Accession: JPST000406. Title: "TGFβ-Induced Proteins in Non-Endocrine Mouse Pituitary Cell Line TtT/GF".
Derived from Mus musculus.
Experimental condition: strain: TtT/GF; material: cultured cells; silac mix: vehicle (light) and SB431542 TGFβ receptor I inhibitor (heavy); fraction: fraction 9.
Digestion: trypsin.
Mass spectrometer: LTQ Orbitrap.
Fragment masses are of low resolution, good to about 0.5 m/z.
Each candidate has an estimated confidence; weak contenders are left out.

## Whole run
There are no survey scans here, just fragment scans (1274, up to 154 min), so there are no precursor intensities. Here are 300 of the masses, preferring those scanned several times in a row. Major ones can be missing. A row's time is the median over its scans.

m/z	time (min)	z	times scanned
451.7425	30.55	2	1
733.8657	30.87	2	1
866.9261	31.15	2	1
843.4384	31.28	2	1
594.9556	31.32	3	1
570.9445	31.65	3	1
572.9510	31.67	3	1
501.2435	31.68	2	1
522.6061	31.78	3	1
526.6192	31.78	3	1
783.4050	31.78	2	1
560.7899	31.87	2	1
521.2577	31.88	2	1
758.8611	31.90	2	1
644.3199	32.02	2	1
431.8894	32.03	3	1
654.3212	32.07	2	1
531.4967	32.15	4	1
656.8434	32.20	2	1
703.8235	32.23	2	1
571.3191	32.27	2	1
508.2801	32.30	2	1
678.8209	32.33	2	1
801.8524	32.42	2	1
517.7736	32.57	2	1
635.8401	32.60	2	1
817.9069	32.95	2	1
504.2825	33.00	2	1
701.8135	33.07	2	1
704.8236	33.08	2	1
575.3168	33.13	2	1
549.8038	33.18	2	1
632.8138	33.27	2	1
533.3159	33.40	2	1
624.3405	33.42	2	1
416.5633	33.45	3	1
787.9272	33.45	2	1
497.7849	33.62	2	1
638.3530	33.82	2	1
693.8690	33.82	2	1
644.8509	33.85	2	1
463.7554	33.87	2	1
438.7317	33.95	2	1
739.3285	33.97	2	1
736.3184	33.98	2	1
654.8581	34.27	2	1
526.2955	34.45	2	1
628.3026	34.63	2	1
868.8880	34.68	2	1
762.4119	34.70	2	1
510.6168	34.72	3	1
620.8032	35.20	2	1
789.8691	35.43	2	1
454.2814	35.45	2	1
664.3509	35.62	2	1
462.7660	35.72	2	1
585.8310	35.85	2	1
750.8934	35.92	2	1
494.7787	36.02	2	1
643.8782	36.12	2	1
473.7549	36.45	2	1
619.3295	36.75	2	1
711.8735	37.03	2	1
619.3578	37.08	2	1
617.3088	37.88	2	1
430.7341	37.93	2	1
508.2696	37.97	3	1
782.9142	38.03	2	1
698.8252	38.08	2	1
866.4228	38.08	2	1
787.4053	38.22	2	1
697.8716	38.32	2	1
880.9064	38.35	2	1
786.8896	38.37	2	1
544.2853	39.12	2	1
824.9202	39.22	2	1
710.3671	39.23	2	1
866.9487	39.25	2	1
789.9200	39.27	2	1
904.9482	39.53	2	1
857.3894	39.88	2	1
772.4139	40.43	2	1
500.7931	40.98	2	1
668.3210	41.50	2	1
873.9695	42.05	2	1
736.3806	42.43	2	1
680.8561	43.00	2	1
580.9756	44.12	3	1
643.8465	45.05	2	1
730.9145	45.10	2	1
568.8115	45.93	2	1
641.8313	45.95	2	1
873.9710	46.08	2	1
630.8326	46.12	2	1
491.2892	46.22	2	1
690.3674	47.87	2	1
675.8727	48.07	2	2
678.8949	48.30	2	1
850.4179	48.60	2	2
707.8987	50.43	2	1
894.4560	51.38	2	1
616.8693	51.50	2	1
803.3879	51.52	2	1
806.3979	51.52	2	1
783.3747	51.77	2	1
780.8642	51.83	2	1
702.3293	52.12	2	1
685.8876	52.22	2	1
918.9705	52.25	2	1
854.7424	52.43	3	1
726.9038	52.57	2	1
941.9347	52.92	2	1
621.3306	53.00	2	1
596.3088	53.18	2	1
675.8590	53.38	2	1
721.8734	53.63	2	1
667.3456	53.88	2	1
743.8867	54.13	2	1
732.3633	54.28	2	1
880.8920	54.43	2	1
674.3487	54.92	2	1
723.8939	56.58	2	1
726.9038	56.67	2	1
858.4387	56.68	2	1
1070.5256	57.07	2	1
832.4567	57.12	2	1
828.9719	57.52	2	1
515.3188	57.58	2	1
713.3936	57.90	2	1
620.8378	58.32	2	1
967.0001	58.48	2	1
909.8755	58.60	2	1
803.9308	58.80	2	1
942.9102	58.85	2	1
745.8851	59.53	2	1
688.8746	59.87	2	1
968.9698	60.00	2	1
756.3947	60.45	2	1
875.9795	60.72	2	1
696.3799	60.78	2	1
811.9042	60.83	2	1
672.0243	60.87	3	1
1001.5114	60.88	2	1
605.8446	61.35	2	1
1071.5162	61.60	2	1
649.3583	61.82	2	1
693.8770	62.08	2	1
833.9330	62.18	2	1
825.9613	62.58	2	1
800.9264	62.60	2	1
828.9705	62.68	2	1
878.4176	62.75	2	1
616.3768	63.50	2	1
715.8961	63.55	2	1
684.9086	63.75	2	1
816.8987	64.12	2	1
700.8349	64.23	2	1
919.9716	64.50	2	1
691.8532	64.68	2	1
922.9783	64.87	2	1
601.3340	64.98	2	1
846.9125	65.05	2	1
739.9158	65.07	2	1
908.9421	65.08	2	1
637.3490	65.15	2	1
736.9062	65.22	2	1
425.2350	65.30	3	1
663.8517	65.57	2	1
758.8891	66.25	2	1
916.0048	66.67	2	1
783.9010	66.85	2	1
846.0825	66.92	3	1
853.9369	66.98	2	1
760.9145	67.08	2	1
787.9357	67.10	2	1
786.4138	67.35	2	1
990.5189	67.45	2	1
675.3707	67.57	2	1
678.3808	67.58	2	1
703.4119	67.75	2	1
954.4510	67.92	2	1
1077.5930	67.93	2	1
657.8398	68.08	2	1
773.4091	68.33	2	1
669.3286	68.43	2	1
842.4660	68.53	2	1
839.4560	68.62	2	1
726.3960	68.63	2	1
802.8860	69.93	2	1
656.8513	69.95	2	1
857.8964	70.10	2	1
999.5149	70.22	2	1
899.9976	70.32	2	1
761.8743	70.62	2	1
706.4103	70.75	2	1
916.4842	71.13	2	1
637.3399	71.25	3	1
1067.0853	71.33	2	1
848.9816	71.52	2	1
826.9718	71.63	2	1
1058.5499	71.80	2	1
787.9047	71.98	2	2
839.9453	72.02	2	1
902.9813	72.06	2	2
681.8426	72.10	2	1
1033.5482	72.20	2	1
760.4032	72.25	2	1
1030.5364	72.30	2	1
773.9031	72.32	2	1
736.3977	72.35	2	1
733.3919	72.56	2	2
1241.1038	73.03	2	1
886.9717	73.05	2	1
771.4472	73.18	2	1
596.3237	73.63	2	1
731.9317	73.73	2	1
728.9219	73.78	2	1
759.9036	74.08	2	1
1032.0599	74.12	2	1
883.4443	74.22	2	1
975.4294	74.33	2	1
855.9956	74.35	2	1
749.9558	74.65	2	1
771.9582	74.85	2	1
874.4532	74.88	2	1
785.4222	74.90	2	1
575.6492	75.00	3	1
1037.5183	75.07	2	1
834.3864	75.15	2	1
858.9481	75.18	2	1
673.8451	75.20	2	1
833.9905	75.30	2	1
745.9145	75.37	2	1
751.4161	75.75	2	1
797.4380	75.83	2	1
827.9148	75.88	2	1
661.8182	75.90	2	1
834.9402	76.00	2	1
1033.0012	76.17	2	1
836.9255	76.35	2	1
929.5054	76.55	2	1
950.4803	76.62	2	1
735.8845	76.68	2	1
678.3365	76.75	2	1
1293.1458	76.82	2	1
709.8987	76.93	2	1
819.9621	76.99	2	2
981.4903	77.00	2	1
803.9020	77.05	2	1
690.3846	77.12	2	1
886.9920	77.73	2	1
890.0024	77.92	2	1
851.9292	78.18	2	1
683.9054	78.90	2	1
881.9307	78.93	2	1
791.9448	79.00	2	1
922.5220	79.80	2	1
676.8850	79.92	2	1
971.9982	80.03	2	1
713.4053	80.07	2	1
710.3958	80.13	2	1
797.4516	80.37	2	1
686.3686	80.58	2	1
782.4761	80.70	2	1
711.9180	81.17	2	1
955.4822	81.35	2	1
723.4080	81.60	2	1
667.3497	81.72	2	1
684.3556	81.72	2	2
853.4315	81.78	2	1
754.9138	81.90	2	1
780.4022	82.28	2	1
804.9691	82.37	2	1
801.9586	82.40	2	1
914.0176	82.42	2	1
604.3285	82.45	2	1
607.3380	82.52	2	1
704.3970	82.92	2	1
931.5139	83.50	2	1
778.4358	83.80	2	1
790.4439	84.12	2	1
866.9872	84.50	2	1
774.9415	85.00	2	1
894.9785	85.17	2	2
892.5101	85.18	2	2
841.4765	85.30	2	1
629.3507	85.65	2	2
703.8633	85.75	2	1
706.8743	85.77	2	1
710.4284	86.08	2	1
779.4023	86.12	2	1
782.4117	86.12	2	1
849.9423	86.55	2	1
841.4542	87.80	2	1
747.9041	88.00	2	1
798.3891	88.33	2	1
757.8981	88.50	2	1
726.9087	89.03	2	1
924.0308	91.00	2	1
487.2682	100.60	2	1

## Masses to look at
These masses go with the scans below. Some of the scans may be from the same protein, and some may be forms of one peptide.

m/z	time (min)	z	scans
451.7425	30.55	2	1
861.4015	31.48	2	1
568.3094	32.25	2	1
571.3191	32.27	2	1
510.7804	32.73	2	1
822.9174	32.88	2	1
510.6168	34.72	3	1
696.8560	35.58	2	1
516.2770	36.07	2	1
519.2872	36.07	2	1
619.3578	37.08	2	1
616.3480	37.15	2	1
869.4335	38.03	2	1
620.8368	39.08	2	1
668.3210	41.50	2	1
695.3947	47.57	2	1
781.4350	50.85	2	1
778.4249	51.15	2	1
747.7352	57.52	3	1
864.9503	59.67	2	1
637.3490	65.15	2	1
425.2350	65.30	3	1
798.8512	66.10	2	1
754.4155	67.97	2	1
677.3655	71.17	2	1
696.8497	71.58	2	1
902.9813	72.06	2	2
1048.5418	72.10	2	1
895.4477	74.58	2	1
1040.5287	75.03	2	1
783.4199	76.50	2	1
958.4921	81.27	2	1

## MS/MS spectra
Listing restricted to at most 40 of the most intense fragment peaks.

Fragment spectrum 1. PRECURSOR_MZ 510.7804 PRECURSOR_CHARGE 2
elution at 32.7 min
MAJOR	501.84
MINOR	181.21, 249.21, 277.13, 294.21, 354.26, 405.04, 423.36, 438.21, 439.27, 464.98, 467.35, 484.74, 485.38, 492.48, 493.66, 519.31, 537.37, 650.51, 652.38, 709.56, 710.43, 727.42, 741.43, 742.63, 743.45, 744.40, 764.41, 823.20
Assignments: 181.21 -> y1, 277.13 -> y2-NH3, 294.21 -> y2, 354.26 -> b4-NH3, 423.36 -> y3, 467.35 -> b5-NH3, 501.84 -> precursor-H2O^2+, 519.31 -> y4-H2O, 537.37 -> y4, 650.51 -> y5, 709.56 -> b7-H2O, 710.43 -> b7-NH3, 727.42 -> b7
Interpretation: QGANINEIR[Label:13C(6)]
Estimated probability: 0.99
Not ruled out: none found
Protein: Poly(rC)-binding protein 1 (Pcbp1, P60335)

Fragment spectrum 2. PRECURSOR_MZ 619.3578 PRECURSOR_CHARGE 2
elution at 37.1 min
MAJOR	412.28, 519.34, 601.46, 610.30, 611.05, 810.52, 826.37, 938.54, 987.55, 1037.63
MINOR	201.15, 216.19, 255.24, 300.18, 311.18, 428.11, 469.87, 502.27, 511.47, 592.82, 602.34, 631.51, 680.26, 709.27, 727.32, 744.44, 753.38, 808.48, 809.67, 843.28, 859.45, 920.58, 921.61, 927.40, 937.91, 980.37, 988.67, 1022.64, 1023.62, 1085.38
Assignments: 201.15 -> b2, 300.18 -> b3, 311.18 -> y3, 412.28 -> y4, 428.11 -> b4, 469.87 -> y9^2+, 511.47 -> y5, 519.34 -> y10^2+, 610.30 -> precursor-H2O^2+, 709.27 -> b7-H2O, 727.32 -> b7, 753.38 -> y7, 808.48 -> b8-H2O, 810.52 -> y8, 826.37 -> b8, 920.58 -> y9-H2O, 927.40 -> b9, 938.54 -> y9, 1037.63 -> y10, 1085.38 -> b11
Interpretation: SLVQGELVTASK[Label:13C(6)]
Estimated probability: 0.99
Not ruled out: none found
Protein: Alpha-adducin (Add1, Q9QYC0)

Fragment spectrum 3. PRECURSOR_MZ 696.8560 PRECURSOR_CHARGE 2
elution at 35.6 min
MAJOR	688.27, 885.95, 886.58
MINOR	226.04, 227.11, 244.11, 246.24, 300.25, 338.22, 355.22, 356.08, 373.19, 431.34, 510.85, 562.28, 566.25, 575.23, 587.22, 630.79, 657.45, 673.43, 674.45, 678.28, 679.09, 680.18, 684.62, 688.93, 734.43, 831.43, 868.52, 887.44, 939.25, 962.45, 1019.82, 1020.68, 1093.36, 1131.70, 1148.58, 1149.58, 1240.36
Assignments: 226.04 -> b2-H2O, 244.11 -> b2, 300.25 -> y2, 355.22 -> b3-H2O, 356.08 -> b3-NH3, 373.19 -> b3, 431.34 -> y3, 510.85 -> y8^2+, 562.28 -> y4, 566.25 -> y9-H2O^2+, 575.23 -> y9^2+, 587.22 -> b5-NH3, 673.43 -> y5-NH3, 688.27 -> precursor-H2O^2+, 831.43 -> b7, 868.52 -> y7-H2O, 886.58 -> y7, 887.44 -> y7 iso1, 962.45 -> b8, 1020.68 -> y8, 1093.36 -> b9, 1131.70 -> y9-H2O, 1149.58 -> y9
Interpretation: NEEK[Label:13C(6)]PVQMMFK[Label:13C(6)]
Estimated probability: 0.99
Not ruled out: none found
Protein: Serpin B6 (Serpinb6, Q60854)

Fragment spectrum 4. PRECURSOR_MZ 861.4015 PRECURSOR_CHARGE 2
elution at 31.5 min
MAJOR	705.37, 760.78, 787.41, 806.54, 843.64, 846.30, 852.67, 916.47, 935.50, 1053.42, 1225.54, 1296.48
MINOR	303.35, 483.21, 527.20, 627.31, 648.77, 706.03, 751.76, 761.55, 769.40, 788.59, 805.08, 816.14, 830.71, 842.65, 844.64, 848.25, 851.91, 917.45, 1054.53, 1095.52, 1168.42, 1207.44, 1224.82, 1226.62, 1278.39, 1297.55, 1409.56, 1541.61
Assignments: 483.21 -> y4, 527.20 -> y9^2+, 627.31 -> y6, 648.77 -> y12^2+, 705.37 -> y13^2+, 769.40 -> y7-H2O or y14^2+, 787.41 -> y7, 788.59 -> y7 iso1, 805.08 -> y15^2+, 806.54 -> b8, 852.67 -> precursor-H2O^2+, 916.47 -> y8, 935.50 -> b9, 1053.42 -> y9, 1054.53 -> y9 iso1, 1095.52 -> b10, 1168.42 -> y10, 1207.44 -> y11-H2O, 1225.54 -> y11, 1226.62 -> y11 iso1, 1278.39 -> y12-H2O, 1296.48 -> y12, 1297.55 -> y12 iso1, 1409.56 -> y13, 1541.61 -> b15
Interpretation: LAQIAGDHEC[Carbamidomethyl]GSSSQR[Label:13C(6)]
Estimated probability: 0.99
Not ruled out: none found
Protein: Inner nuclear membrane protein Man1 (Lemd3, Q9WU40)

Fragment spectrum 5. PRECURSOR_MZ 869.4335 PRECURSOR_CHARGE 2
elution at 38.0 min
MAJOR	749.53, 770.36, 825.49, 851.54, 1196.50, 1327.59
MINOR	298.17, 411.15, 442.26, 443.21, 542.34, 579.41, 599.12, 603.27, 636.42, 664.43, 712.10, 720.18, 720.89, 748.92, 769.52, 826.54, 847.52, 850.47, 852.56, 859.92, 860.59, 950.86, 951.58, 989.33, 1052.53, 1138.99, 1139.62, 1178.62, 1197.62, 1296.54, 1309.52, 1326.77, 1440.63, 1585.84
Assignments: 298.17 -> b3, 411.15 -> b4, 442.26 -> y3, 542.34 -> b5, 579.41 -> y4, 599.12 -> y11^2+ or b6, 636.42 -> y5, 664.43 -> y12^2+, 712.10 -> y13-H2O^2+, 720.89 -> y13^2+, 749.53 -> y6, 769.52 -> b8-H2O, 770.36 -> y14^2+, 847.52 -> y7-NH3, 860.59 -> precursor-H2O^2+, 951.58 -> y8, 989.33 -> b10, 1052.53 -> y9, 1139.62 -> y10, 1178.62 -> y11-H2O, 1196.50 -> y11, 1197.62 -> y11 iso1, 1296.54 -> b13, 1309.52 -> y12-H2O, 1327.59 -> y12, 1440.63 -> y13, 1585.84 -> b15
Interpretation: VVVLMGSTSDLGHC[Carbamidomethyl]EK[Label:13C(6)]
Estimated probability: 0.99
Not ruled out: none found
Protein: Bifunctional phosphoribosylaminoimidazole carboxylase/phosphoribosylaminoimidazole succinocarboxamide synthetase (Paics, Q9DCL9)

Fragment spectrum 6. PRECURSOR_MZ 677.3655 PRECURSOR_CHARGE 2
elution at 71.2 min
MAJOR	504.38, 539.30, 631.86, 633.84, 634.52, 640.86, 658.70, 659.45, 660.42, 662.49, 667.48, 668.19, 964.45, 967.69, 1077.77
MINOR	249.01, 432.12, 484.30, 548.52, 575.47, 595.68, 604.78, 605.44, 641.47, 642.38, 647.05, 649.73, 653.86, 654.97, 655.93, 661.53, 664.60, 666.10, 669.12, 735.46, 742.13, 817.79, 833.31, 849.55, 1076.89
Assignments: 504.38 -> y4, 539.30 -> y9^2+, 575.47 -> y5, 668.19 -> precursor-H2O^2+, 735.46 -> y6, 833.31 -> b7-NH3, 849.55 -> y7, 964.45 -> y8, 1077.77 -> y9
Interpretation: YLLDNC[Carbamidomethyl]APLLR[Label:13C(6)]
Estimated probability: 0.99
Not ruled out: none found
Protein: Stalled ribosome sensor GCN1 (Gcn1, E9PVA8)

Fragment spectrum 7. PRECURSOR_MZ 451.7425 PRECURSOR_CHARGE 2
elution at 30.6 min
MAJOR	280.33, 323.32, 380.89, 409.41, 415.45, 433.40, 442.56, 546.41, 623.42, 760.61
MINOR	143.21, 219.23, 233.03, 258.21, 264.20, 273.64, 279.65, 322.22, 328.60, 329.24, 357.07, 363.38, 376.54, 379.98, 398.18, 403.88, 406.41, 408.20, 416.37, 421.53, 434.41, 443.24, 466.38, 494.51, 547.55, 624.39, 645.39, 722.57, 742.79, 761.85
Assignments: 143.21 -> b2, 258.21 -> b3, 273.64 -> y4^2+, 280.33 -> y2, 323.32 -> y5^2+, 380.89 -> y6^2+, 409.41 -> y3, 442.56 -> precursor-H2O^2+, 466.38 -> a5, 494.51 -> b5, 546.41 -> y4, 547.55 -> y4 iso1, 623.42 -> b6, 624.39 -> b6 iso1, 645.39 -> y5, 722.57 -> b7, 760.61 -> y6
Interpretation: AADVHEVR[Label:13C(6)]
Estimated probability: 0.99
Not ruled out: none found
Protein: Pyruvate kinase PKM (Pkm, P52480)

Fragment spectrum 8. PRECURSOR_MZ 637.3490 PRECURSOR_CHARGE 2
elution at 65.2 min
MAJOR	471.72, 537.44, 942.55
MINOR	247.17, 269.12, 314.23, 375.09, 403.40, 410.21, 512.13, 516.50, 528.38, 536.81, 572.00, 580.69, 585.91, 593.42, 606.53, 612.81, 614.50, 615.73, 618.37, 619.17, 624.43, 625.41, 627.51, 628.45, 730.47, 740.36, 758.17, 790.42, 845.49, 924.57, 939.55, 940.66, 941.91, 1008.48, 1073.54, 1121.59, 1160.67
Assignments: 314.23 -> b3-H2O, 403.40 -> y3, 471.72 -> y8^2+, 516.50 -> y4, 528.38 -> y9-H2O^2+, 537.44 -> y9^2+, 572.00 -> y10-H2O^2+, 580.69 -> y10^2+, 614.50 -> y5-NH3, 625.41 -> b6-H2O, 628.45 -> precursor-H2O^2+, 730.47 -> y6, 740.36 -> b7-H2O, 845.49 -> y7, 924.57 -> y8-H2O, 942.55 -> y8, 1008.48 -> b9, 1073.54 -> y9, 1121.59 -> b10, 1160.67 -> y10
Interpretation: ISMPDVDLHIK[Label:13C(6)]
Estimated probability: 0.50
Not ruled out: ISMPDVDLHLK[Label:13C(6)] 0.50
Leucine and isoleucine cannot be told apart here.
Protein: AHNAK nucleoprotein (Ahnak, E9Q616)

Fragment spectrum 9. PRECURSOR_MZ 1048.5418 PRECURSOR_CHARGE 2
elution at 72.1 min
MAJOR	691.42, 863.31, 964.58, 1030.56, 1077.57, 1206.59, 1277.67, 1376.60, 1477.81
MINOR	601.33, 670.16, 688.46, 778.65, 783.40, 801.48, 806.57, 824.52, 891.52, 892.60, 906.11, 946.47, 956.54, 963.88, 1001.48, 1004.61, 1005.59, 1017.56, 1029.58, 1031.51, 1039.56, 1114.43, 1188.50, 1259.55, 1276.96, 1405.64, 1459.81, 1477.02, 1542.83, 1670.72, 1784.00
Assignments: 601.33 -> b6-H2O, 691.42 -> y5, 801.48 -> b8-H2O, 806.57 -> y6, 824.52 -> y15^2+, 863.31 -> y7, 906.11 -> y16^2+, 946.47 -> y8-H2O, 956.54 -> y17^2+, 964.58 -> y8, 1001.48 -> b10-H2O, 1039.56 -> precursor-H2O^2+, 1077.57 -> y9, 1206.59 -> y10, 1259.55 -> y11-H2O, 1277.67 -> y11, 1376.60 -> y12, 1405.64 -> b14, 1459.81 -> y13-H2O, 1477.81 -> y13, 1542.83 -> b15, 1784.00 -> b17
Interpretation: LATYGITVAELTGDHQLC[Carbamidomethyl]K[Label:13C(6)]
Estimated probability: 0.99
Not ruled out: none found
Protein: U5 small nuclear ribonucleoprotein 200 kDa helicase (Snrnp200, Q6P4T2)

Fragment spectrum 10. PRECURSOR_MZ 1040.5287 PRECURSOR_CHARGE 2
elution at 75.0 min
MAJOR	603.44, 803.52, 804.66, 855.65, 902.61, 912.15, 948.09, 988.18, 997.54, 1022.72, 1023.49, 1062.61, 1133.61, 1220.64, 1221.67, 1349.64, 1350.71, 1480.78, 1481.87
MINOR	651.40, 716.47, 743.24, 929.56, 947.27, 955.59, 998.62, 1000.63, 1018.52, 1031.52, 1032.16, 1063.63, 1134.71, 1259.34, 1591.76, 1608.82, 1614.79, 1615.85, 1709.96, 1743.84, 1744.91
Assignments: 603.44 -> y5, 716.47 -> y6, 803.52 -> y7, 804.66 -> y7 iso1, 855.65 -> y15^2+, 902.61 -> y8, 912.15 -> y16^2+, 929.56 -> b9-H2O, 1000.63 -> b10-H2O, 1018.52 -> b10, 1031.52 -> precursor-H2O^2+, 1062.61 -> y9, 1063.63 -> y9 iso1, 1133.61 -> y10, 1134.71 -> y10 iso1, 1220.64 -> y11, 1221.67 -> y11 iso1, 1349.64 -> y12, 1350.71 -> y12 iso1, 1480.78 -> y13, 1481.87 -> y13 iso1, 1591.76 -> y14-NH3, 1608.82 -> y14, 1614.79 -> b15, 1615.85 -> b15 iso1, 1709.96 -> y15, 1743.84 -> b16, 1744.91 -> b16 iso1
Interpretation: VSALTQMESAC[Carbamidomethyl]VSIHEALK[Label:13C(6)]
Estimated probability: 0.99
Not ruled out: none found
Protein: Transmembrane emp24 domain-containing protein 7 (Tmed7, D3YZZ5)

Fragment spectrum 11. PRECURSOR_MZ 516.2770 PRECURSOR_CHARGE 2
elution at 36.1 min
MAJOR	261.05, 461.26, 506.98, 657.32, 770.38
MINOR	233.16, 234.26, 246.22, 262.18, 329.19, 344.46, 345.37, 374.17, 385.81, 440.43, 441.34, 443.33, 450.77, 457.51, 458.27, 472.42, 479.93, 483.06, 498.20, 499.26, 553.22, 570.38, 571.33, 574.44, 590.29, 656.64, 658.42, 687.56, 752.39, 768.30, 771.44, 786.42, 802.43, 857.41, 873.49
Assignments: 246.22 -> y2, 374.17 -> y3, 443.33 -> y4-H2O, 458.27 -> b5, 461.26 -> y4, 506.98 -> precursor-H2O^2+, 553.22 -> b6-H2O, 571.33 -> b6, 574.44 -> y5, 687.56 -> y6, 786.42 -> b8, 802.43 -> y7, 857.41 -> b9, 873.49 -> y8
Interpretation: SAADLISQAR
Estimated probability: 0.99
Not ruled out: none found
Protein: Dihydropyrimidinase-related protein 3 (Dpysl3, Q62188)

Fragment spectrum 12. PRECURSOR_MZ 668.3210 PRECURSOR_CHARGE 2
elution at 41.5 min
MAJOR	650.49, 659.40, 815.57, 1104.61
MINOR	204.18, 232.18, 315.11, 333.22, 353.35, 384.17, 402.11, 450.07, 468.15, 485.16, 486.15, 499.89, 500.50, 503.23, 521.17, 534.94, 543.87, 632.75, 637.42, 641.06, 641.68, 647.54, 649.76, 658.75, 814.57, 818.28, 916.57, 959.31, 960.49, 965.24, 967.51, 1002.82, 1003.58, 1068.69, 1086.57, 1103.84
Assignments: 204.18 -> a2, 232.18 -> b2, 315.11 -> b3-H2O, 333.22 -> b3, 353.35 -> y3, 402.11 -> b4-H2O, 500.50 -> y4, 503.23 -> b5-H2O, 521.17 -> b5, 543.87 -> y10-H2O^2+, 647.54 -> y5, 659.40 -> precursor-H2O^2+, 815.57 -> y7, 916.57 -> y8, 1003.58 -> y9, 1086.57 -> y10-H2O, 1104.61 -> y10
Interpretation: C[Carbamidomethyl]ATSTPAFFAEK[Label:13C(6)]
Estimated probability: 0.99
Not ruled out: none found
Protein: Annexin A1 (Anxa1, P10107)

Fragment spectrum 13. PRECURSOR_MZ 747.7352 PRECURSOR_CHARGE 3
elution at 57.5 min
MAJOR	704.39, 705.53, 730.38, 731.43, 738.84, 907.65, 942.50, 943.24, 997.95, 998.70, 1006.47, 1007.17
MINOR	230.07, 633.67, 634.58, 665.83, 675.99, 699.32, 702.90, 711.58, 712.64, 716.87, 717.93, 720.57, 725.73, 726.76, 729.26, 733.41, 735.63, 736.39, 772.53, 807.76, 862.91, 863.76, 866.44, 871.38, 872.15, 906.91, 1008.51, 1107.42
Assignments: 230.07 -> b2, 807.76 -> y14^2+, 871.38 -> y15^2+, 906.91 -> y16^2+, 942.50 -> y17^2+, 1006.47 -> y18^2+
Interpretation: TQQAAQANITLQEQIEAIHK[Label:13C(6)]
Estimated probability: 0.90
Not ruled out: none found
Protein: Splicing factor 3A subunit 1 (Sf3a1, Q8K4Z5)

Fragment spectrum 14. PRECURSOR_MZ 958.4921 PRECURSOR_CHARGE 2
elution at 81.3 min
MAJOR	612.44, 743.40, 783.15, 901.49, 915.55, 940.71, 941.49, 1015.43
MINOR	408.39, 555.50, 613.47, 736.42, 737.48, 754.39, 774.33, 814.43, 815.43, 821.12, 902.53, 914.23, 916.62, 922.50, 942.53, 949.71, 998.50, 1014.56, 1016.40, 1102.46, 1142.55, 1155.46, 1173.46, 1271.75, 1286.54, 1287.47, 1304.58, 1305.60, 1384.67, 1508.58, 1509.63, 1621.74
Assignments: 408.39 -> y3, 555.50 -> y4, 612.44 -> y5, 613.47 -> y5 iso1, 743.40 -> y6, 774.33 -> b6, 814.43 -> y7, 815.43 -> y7 iso1, 821.12 -> y14^2+, 901.49 -> y8, 949.71 -> precursor-H2O^2+, 998.50 -> b8-NH3, 1014.56 -> y9, 1015.43 -> b8, 1016.40 -> b8 iso1, 1102.46 -> b9, 1142.55 -> y10, 1155.46 -> b10-H2O, 1173.46 -> b10, 1271.75 -> y11, 1286.54 -> b11-H2O, 1304.58 -> b11, 1305.60 -> b11 iso1, 1384.67 -> y12, 1508.58 -> b13, 1509.63 -> b13 iso1, 1621.74 -> b14
Interpretation: FQQQLEQLSAMGFLNR[Label:13C(6)]
Estimated probability: 0.99
Not ruled out: none found
Protein: Ubiquilin-1 (Ubqln1, Q8R317)

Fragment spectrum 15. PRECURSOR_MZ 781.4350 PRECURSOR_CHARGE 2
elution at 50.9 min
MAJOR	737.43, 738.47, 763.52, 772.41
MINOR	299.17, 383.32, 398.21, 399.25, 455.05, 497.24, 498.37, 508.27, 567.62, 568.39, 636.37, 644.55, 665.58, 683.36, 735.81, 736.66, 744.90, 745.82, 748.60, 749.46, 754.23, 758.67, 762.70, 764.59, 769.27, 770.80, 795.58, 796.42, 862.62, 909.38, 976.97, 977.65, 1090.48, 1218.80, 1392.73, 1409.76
Assignments: 455.05 -> b4-NH3, 508.27 -> y4, 568.39 -> b5-NH3, 636.37 -> y5, 683.36 -> b6-NH3, 749.46 -> y6, 772.41 -> precursor-H2O^2+, 795.58 -> b7-H2O, 796.42 -> b7-NH3, 862.62 -> y7, 909.38 -> b8-NH3, 977.65 -> y8, 1090.48 -> y9, 1218.80 -> y10, 1392.73 -> b12-NH3, 1409.76 -> b12
Interpretation: QSQQLDLLQQQVK[Label:13C(6)]
Estimated probability: 0.99
Not ruled out: none found
Protein: Ankycorbin (Rai14, Q9EP71)

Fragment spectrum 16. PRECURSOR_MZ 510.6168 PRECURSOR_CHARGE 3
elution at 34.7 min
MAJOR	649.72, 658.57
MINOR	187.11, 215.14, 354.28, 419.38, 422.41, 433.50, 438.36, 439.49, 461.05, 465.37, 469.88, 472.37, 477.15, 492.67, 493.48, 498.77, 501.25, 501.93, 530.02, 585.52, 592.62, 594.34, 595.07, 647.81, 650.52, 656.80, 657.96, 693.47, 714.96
Assignments: 187.11 -> a2, 215.14 -> b2, 439.49 -> y11^3+, 461.05 -> b8-H2O^2+, 493.48 -> y4, 530.02 -> y9^2+, 585.52 -> y10-H2O^2+, 592.62 -> y5, 594.34 -> y10^2+, 649.72 -> y11-H2O^2+, 658.57 -> y11^2+, 693.47 -> y6
Interpretation: TLQEEHVTVAQLR[Label:13C(6)]
Estimated probability: 0.99
Not ruled out: none found
Protein: Plectin (Plec, Q9QXS1)

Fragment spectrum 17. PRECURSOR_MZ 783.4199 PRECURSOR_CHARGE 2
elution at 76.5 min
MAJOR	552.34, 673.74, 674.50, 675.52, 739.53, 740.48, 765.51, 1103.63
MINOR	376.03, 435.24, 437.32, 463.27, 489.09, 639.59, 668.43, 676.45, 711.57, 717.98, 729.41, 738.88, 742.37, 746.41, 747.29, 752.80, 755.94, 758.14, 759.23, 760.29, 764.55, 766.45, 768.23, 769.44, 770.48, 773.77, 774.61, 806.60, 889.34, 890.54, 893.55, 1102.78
Assignments: 435.24 -> a4, 463.27 -> b4, 552.34 -> y11^2+, 674.50 -> y13^2+, 717.98 -> y14^2+, 742.37 -> b7-H2O, 760.29 -> b7, 774.61 -> precursor-H2O^2+, 806.60 -> y8, 893.55 -> y9, 1103.63 -> y11
Interpretation: MSPFPLSPAASIVDK[Label:13C(6)]
Estimated probability: 0.85
Not ruled out: none found
Protein: Rho GTPase-activating protein 10 (Arhgap10, Q6Y5D8)

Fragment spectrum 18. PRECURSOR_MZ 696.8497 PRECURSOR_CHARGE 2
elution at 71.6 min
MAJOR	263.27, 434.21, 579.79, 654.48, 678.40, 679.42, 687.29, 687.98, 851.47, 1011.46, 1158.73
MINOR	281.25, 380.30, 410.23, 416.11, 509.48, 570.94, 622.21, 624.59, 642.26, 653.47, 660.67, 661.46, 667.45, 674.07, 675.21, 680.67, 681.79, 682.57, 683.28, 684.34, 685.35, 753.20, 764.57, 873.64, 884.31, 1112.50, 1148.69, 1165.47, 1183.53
Assignments: 281.25 -> y3, 380.30 -> y4, 509.48 -> y5, 579.79 -> y11^2+, 622.21 -> y6, 653.47 -> y12^2+, 687.98 -> precursor-H2O^2+, 753.20 -> b7-H2O, 764.57 -> y8, 851.47 -> y9, 884.31 -> b8, 1011.46 -> y10, 1112.50 -> b10, 1158.73 -> y11, 1165.47 -> b11-H2O, 1183.53 -> b11
Interpretation: SFFC[Carbamidomethyl]SAALEVAGK[Label:13C(6)]
Estimated probability: 0.99
Not ruled out: none found
Protein: Intercellular adhesion molecule 1 (Icam1, P13597)

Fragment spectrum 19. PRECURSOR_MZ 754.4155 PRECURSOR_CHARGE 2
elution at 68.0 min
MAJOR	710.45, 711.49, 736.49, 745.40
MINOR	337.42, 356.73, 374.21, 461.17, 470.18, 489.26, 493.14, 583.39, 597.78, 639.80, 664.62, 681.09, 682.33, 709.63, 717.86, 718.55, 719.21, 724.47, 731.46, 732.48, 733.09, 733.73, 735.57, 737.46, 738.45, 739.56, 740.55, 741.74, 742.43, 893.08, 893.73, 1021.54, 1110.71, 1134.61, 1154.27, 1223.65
Assignments: 337.42 -> y3, 374.21 -> b3, 470.18 -> b4-NH3, 493.14 -> y5, 735.57 -> y7, 745.40 -> precursor-H2O^2+, 893.73 -> y9, 1021.54 -> y10, 1134.61 -> y11
Interpretation: QNMLQGTEIGVLAK[Label:13C(6)]
Estimated probability: 0.75
Not ruled out: none found
Protein: GTP:AMP phosphotransferase AK3, mitochondrial (Ak3, Q9WTP7), if the peptide is right

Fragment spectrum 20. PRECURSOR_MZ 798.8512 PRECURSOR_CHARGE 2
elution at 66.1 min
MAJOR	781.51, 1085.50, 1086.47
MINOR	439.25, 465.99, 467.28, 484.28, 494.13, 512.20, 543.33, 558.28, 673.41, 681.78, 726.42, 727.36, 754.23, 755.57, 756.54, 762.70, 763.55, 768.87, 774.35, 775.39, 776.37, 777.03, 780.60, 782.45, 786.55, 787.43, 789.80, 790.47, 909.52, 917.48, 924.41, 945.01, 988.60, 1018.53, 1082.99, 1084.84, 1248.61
Assignments: 484.28 -> a5, 494.13 -> b5-H2O, 512.20 -> b5, 543.33 -> y9^2+, 558.28 -> y4, 673.41 -> y5, 681.78 -> y12^2+, 775.39 -> b8-H2O, 776.37 -> b8-H2O iso1, 787.43 -> y6-NH3, 789.80 -> precursor-H2O^2+, 917.48 -> y7, 924.41 -> b9, 988.60 -> y8, 1085.50 -> y9, 1086.47 -> y9 iso1, 1248.61 -> y10
Interpretation: FSGGYPALMDC[Carbamidomethyl]MNK[Label:13C(6)]
Estimated probability: 0.99
Not ruled out: none found
Protein: Protein NipSnap homolog 1 (Nipsnap1, O55125)

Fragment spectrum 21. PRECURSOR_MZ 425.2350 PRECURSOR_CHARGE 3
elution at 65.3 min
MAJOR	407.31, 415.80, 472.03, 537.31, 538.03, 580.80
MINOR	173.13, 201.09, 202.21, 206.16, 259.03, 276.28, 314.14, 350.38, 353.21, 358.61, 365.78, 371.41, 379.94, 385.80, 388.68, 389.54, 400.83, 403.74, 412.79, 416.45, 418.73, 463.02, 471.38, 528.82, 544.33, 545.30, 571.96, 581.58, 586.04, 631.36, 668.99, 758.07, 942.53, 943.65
Assignments: 173.13 -> a2, 201.09 -> b2, 314.14 -> b3-H2O, 365.78 -> y6^2+, 379.94 -> b7^2+, 472.03 -> y8^2+, 537.31 -> y9^2+, 544.33 -> b5, 571.96 -> y10-H2O^2+, 580.80 -> y10^2+, 631.36 -> y5, 942.53 -> y8
Interpretation: ISMPDVDLHIK[Label:13C(6)]
Estimated probability: 0.50
Not ruled out: ISMPDVDLHLK[Label:13C(6)] 0.50
Leucine and isoleucine cannot be told apart here.
Protein: AHNAK nucleoprotein (Ahnak, E9Q616)

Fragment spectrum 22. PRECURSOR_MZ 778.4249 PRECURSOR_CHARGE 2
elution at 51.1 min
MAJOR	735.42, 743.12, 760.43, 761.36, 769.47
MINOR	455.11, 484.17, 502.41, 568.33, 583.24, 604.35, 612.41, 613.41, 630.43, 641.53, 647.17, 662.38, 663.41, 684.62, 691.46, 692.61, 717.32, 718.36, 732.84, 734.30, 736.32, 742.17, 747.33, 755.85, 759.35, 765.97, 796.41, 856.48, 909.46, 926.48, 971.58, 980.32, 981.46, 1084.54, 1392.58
Against scan 15, this peptide measures about 6.02 Da lighter. Moved by the same mass: scan 15's y4 to 502.41, y5 to 630.43, y6 to 743.12, y7 to 856.48, y8 to 971.58.
Assignments: 455.11 -> b4-NH3, 484.17 -> y4-H2O, 502.41 -> y4, 568.33 -> b5-NH3, 612.41 -> y5-H2O, 613.41 -> y5-NH3, 630.43 -> y5, 743.12 -> y6, 769.47 -> precursor-H2O^2+, 796.41 -> b7-NH3, 856.48 -> y7, 909.46 -> b8-NH3, 926.48 -> b8, 971.58 -> y8, 1084.54 -> y9, 1392.58 -> b12-NH3
Interpretation: QSQQLDLLQQQVK
Estimated probability: 0.99
Not ruled out: none found
Protein: Ankycorbin (Rai14, Q9EP71)

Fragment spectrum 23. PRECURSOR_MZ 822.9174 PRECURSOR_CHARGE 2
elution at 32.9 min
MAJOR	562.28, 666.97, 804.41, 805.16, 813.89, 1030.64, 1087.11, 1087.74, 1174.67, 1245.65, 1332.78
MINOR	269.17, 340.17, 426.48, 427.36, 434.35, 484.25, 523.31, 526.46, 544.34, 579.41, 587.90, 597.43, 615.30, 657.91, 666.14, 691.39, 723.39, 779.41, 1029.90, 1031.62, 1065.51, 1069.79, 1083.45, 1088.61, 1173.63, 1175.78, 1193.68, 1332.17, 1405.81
Assignments: 434.35 -> y4, 562.28 -> y6, 587.90 -> y12^2+, 597.43 -> b8-H2O, 615.30 -> b8, 657.91 -> y14-H2O^2+, 666.97 -> y14^2+, 691.39 -> y7, 723.39 -> y15^2+, 804.41 -> y8, 813.89 -> precursor-H2O^2+, 1030.64 -> y10, 1031.62 -> y10 iso1, 1065.51 -> b12-H2O, 1083.45 -> b12, 1087.74 -> y11, 1088.61 -> y11 iso1, 1174.67 -> y12, 1175.78 -> y12 iso1, 1193.68 -> b14-H2O, 1245.65 -> y13, 1332.78 -> y14, 1405.81 -> b16
Interpretation: AGAISASGPELEGAGHSK[Label:13C(6)]
Estimated probability: 0.99
Not ruled out: none found
Protein: AHNAK nucleoprotein (Ahnak, E9Q616)

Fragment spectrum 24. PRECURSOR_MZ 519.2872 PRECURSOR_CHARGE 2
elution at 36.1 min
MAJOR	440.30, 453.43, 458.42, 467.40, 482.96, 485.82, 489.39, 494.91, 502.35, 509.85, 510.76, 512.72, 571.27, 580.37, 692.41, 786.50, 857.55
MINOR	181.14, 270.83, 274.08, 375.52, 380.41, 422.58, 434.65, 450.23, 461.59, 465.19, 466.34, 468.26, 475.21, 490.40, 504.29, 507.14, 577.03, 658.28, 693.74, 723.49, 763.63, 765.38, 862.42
Relative to scan 11, the neutral mass is about 6.02 Da heavier. Recurring here: that scan's b5, b6, b8 and b9. Shifted by that mass: that scan's y3 to 380.41, y4 to 467.40, y5 to 580.37, y6 to 693.74.
Assignments: 181.14 -> y1, 380.41 -> y3, 440.30 -> y8^2+ or b5-H2O, 450.23 -> y4-NH3, 458.42 -> b5, 467.40 -> y4, 468.26 -> y4 iso1, 571.27 -> b6, 580.37 -> y5, 658.28 -> b7, 693.74 -> y6, 786.50 -> b8, 857.55 -> b9
Interpretation: SAADLISQAR[Label:13C(6)]
Estimated probability: 0.99
Not ruled out: none found
Protein: Dihydropyrimidinase-related protein 3 (Dpysl3, Q62188)

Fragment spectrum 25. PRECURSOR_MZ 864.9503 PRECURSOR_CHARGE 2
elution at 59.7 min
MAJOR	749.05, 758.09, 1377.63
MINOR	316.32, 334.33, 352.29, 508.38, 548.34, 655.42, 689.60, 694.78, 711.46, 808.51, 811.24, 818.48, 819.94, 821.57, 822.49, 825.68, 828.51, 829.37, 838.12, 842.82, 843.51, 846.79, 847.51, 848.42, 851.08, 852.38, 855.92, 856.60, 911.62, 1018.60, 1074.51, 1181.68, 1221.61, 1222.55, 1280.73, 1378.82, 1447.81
Assignments: 334.33 -> b3-H2O, 352.29 -> b3, 508.38 -> y4, 548.34 -> b5, 655.42 -> y5, 689.60 -> y11^2+, 711.46 -> b6, 749.05 -> y12-H2O^2+, 758.09 -> y12^2+, 808.51 -> y13^2+, 818.48 -> y6, 855.92 -> precursor-H2O^2+, 911.62 -> b8, 1018.60 -> y8, 1074.51 -> b9, 1181.68 -> y9, 1221.61 -> b10, 1222.55 -> b10 iso1, 1280.73 -> y10, 1377.63 -> y11, 1378.82 -> y11 iso1, 1447.81 -> b12
Interpretation: ITHPVYSLYFPEEK[Label:13C(6)]
Estimated probability: 0.99
Not ruled out: none found
Protein: Translocation protein SEC63 homolog (Sec63, Q8VHE0)

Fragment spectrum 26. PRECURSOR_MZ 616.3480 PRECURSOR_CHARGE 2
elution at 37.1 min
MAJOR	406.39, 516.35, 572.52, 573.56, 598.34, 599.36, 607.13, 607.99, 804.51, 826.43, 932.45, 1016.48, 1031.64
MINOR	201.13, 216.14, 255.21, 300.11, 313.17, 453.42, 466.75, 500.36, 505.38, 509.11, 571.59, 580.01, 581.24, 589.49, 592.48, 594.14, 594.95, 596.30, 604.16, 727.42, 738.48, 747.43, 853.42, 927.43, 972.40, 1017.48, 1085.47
Compared with scan 2, the neutral mass is about 6.02 Da lighter. Recurring here: scan 2's b2, b3, b7, b8, b9 and b11. Moved by the same mass: scan 2's y4 to 406.39, y5 to 505.38, y7 to 747.43, y8 to 804.51, y9 to 932.45.
Assignments: 201.13 -> b2, 216.14 -> y2-H2O, 300.11 -> b3, 406.39 -> y4, 466.75 -> y9^2+, 505.38 -> y5, 516.35 -> y10^2+, 596.30 -> b6-H2O, 607.13 -> precursor-H2O^2+, 727.42 -> b7, 747.43 -> y7, 804.51 -> y8, 826.43 -> b8, 927.43 -> b9, 932.45 -> y9, 1031.64 -> y10, 1085.47 -> b11
Interpretation: SLVQGELVTASK
Estimated probability: 0.99
Not ruled out: none found
Protein: Alpha-adducin (Add1, Q9QYC0)

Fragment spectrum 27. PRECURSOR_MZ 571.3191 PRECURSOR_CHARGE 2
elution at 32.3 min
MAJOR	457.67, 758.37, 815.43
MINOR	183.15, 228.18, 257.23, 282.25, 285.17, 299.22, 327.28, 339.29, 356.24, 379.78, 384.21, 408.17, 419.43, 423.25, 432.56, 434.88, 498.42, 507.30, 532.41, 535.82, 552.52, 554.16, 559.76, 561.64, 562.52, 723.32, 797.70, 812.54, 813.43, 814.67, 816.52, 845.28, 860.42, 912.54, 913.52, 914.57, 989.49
Assignments: 228.18 -> b3, 282.25 -> y2, 299.22 -> a4, 327.28 -> b4, 356.24 -> a5, 379.78 -> y6^2+, 384.21 -> b5, 408.17 -> y7^2+, 419.43 -> y3, 457.67 -> y8^2+, 507.30 -> y9^2+, 532.41 -> y4, 535.82 -> y10^2+, 562.52 -> precursor-H2O^2+, 723.32 -> b8, 758.37 -> y6, 815.43 -> y7, 816.52 -> y7 iso1, 860.42 -> b9, 914.57 -> y8, 989.49 -> b10
Interpretation: AGVVGPELHEK[Label:13C(6)]
Estimated probability: 0.99
Not ruled out: none found
Protein: Plectin (Plec, Q9QXS1)

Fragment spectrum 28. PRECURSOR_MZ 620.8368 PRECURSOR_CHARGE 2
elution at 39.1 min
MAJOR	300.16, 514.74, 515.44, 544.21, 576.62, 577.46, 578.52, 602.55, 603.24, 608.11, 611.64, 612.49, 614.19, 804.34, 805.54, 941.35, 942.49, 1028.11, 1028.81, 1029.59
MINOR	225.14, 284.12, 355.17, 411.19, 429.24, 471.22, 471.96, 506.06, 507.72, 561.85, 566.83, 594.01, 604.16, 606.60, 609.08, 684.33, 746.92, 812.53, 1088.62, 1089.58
Assignments: 300.16 -> y2 or b3, 411.19 -> y3-H2O, 429.24 -> y3, 471.22 -> y7^2+ or b8^2+, 514.74 -> y8^2+, 611.64 -> precursor-H2O^2+, 804.34 -> y6, 805.54 -> y6 iso1, 941.35 -> y7 or b8, 1088.62 -> b9
Interpretation: LVSHFVEEFK[Label:13C(6)]
Estimated probability: 0.99
Not ruled out: none found
Protein: Heat shock 70 kDa protein 1-like (Hspa1l, P16627) (or a close relative)

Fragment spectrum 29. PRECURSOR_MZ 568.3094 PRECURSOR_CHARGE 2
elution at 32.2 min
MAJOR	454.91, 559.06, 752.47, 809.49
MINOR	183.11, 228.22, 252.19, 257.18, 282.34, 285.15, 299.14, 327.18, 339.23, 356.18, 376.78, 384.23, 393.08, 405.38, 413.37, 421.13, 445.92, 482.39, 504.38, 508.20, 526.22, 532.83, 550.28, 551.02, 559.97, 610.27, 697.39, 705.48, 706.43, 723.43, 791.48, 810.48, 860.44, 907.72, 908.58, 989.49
Against scan 27, this peptide measures about 6.02 Da lighter. Shared peaks include scan 27's b3, b4, b5, b8 and b9. Moved by the same mass, divided by the ion's charge: scan 27's y3 to 413.37, y4 to 526.22, y6 to 752.47, y6^2+ to 376.78, y7 to 809.49.
Assignments: 228.22 -> b3, 299.14 -> a4, 327.18 -> b4, 356.18 -> a5, 376.78 -> y6^2+, 384.23 -> b5, 405.38 -> y7^2+, 413.37 -> y3, 454.91 -> y8^2+, 504.38 -> y9^2+, 526.22 -> y4, 532.83 -> y10^2+, 559.06 -> precursor-H2O^2+, 610.27 -> b7, 705.48 -> b8-H2O, 706.43 -> b8-H2O iso1, 723.43 -> b8, 752.47 -> y6, 791.48 -> y7-H2O, 809.49 -> y7, 810.48 -> y7 iso1, 860.44 -> b9, 908.58 -> y8
Interpretation: AGVVGPELHEK
Estimated probability: 0.99
Not ruled out: none found
Protein: Plectin (Plec, Q9QXS1)

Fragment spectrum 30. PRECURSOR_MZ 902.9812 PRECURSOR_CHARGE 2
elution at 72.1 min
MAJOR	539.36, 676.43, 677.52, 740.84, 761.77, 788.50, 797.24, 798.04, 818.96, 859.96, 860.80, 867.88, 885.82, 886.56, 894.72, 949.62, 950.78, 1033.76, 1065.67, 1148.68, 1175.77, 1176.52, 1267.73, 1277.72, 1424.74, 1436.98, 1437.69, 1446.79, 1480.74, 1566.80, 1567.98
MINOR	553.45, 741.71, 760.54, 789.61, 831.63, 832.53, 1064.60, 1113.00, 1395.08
Assignments: 539.36 -> y5, 676.43 -> y6, 677.52 -> y6 iso1, 740.84 -> y13^2+, 797.24 -> y14^2+, 949.62 -> y8, 1064.60 -> y9, 1436.98 -> b13
Interpretation: VLISSLQDC[Carbamidomethyl]LHGIESK[Label:13C(6)]
Estimated probability: 0.99
Not ruled out: none found
Protein: Cleavage and polyadenylation specificity factor subunit 6 (Cpsf6, Q6NVF9)

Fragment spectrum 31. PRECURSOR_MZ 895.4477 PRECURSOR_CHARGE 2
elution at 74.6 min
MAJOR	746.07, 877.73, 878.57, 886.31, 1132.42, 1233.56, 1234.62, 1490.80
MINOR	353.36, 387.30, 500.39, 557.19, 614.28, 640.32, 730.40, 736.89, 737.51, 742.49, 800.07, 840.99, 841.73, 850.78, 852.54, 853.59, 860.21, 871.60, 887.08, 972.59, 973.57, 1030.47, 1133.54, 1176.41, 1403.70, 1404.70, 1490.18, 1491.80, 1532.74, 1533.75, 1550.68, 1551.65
Assignments: no ion series assigned
Interpretation: unassigned

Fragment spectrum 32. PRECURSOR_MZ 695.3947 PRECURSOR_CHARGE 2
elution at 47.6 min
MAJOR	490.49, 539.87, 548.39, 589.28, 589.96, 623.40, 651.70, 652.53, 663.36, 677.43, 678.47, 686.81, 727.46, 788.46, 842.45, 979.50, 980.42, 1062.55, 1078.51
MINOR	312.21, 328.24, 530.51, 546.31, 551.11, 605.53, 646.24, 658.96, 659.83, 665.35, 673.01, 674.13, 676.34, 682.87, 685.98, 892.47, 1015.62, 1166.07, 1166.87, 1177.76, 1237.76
Assignments: 312.21 -> b3, 490.49 -> y9^2+, 539.87 -> y10^2+, 548.39 -> b5, 589.28 -> y11^2+, 663.36 -> b6, 686.81 -> precursor-H2O^2+, 727.46 -> y7, 842.45 -> y8, 979.50 -> y9, 980.42 -> y9 iso1, 1078.51 -> y10, 1177.76 -> y11, 1237.76 -> b12
Interpretation: VLVVHDGFEGLAK[Label:13C(6)]
Estimated probability: 0.99
Not ruled out: none found
Protein: ATP-dependent 6-phosphofructokinase, muscle type (Pfkm, P47857)

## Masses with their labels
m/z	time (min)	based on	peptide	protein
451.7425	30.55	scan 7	AADVHEVR[Label:13C(6)]	Pkm
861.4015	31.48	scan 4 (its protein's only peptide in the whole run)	LAQIAGDHEC[Carbamidomethyl]GSSSQR[Label:13C(6)]	Lemd3 (rests on one peptide)
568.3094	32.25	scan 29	AGVVGPELHEK	Plec
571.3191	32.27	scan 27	AGVVGPELHEK[Label:13C(6)]	Plec
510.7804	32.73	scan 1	QGANINEIR[Label:13C(6)]	Pcbp1
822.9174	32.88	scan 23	AGAISASGPELEGAGHSK[Label:13C(6)]	Ahnak
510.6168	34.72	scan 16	TLQEEHVTVAQLR[Label:13C(6)]	Plec
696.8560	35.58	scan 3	NEEK[Label:13C(6)]PVQMMFK[Label:13C(6)]	Serpinb6
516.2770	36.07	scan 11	SAADLISQAR	Dpysl3
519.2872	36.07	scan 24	SAADLISQAR[Label:13C(6)]	Dpysl3
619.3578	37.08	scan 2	SLVQGELVTASK[Label:13C(6)]	Add1
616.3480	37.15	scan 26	SLVQGELVTASK	Add1
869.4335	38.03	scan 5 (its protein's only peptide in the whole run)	VVVLMGSTSDLGHC[Carbamidomethyl]EK[Label:13C(6)]	Paics (rests on one peptide)
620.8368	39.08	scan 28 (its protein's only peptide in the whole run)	LVSHFVEEFK[Label:13C(6)]	Hspa1l (or a close relative) (rests on one peptide)
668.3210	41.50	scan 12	C[Carbamidomethyl]ATSTPAFFAEK[Label:13C(6)]	Anxa1
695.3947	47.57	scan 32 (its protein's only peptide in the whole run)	VLVVHDGFEGLAK[Label:13C(6)]	Pfkm (rests on one peptide)
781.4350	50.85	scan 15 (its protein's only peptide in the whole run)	QSQQLDLLQQQVK[Label:13C(6)]	Rai14 (rests on one peptide)
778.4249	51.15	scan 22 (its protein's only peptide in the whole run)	QSQQLDLLQQQVK	Rai14 (rests on one peptide)
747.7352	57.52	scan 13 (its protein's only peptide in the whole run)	TQQAAQANITLQEQIEAIHK[Label:13C(6)]	Sf3a1 (rests on one peptide)
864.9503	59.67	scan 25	ITHPVYSLYFPEEK[Label:13C(6)]	Sec63
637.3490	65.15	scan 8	ISMPDVDLHIK[Label:13C(6)] (I or L uncertain)	Ahnak
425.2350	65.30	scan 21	ISMPDVDLHIK[Label:13C(6)] (I or L uncertain)	Ahnak
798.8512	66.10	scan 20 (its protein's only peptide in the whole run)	FSGGYPALMDC[Carbamidomethyl]MNK[Label:13C(6)]	Nipsnap1 (rests on one peptide)
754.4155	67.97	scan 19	QNMLQGTEIGVLAK[Label:13C(6)] (uncertain)	Ak3, if the peptide is right
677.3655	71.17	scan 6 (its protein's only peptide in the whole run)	YLLDNC[Carbamidomethyl]APLLR[Label:13C(6)]	Gcn1 (rests on one peptide)
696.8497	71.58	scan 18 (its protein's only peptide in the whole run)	SFFC[Carbamidomethyl]SAALEVAGK[Label:13C(6)]	Icam1 (rests on one peptide)
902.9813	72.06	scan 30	VLISSLQDC[Carbamidomethyl]LHGIESK[Label:13C(6)]	Cpsf6
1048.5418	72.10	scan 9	LATYGITVAELTGDHQLC[Carbamidomethyl]K[Label:13C(6)]	Snrnp200
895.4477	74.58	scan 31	no label	-
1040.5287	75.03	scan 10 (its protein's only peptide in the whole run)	VSALTQMESAC[Carbamidomethyl]VSIHEALK[Label:13C(6)]	Tmed7 (rests on one peptide)
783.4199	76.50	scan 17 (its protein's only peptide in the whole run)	MSPFPLSPAASIVDK[Label:13C(6)]	Arhgap10 (rests on one peptide)
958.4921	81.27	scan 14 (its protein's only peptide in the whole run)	FQQQLEQLSAMGFLNR[Label:13C(6)]	Ubqln1 (rests on one peptide)

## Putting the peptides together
- Scans 8, 21 and 23: 2 peptides of AHNAK nucleoprotein (Ahnak, E9Q616). These scans cover residues 228-245 and 698-708 of its 5656 residues.
- Scans 16, 27 and 29: 2 peptides of Plectin (Plec, Q9QXS1). These scans cover residues 1740-1752 and 3559-3569 of its 4691 residues.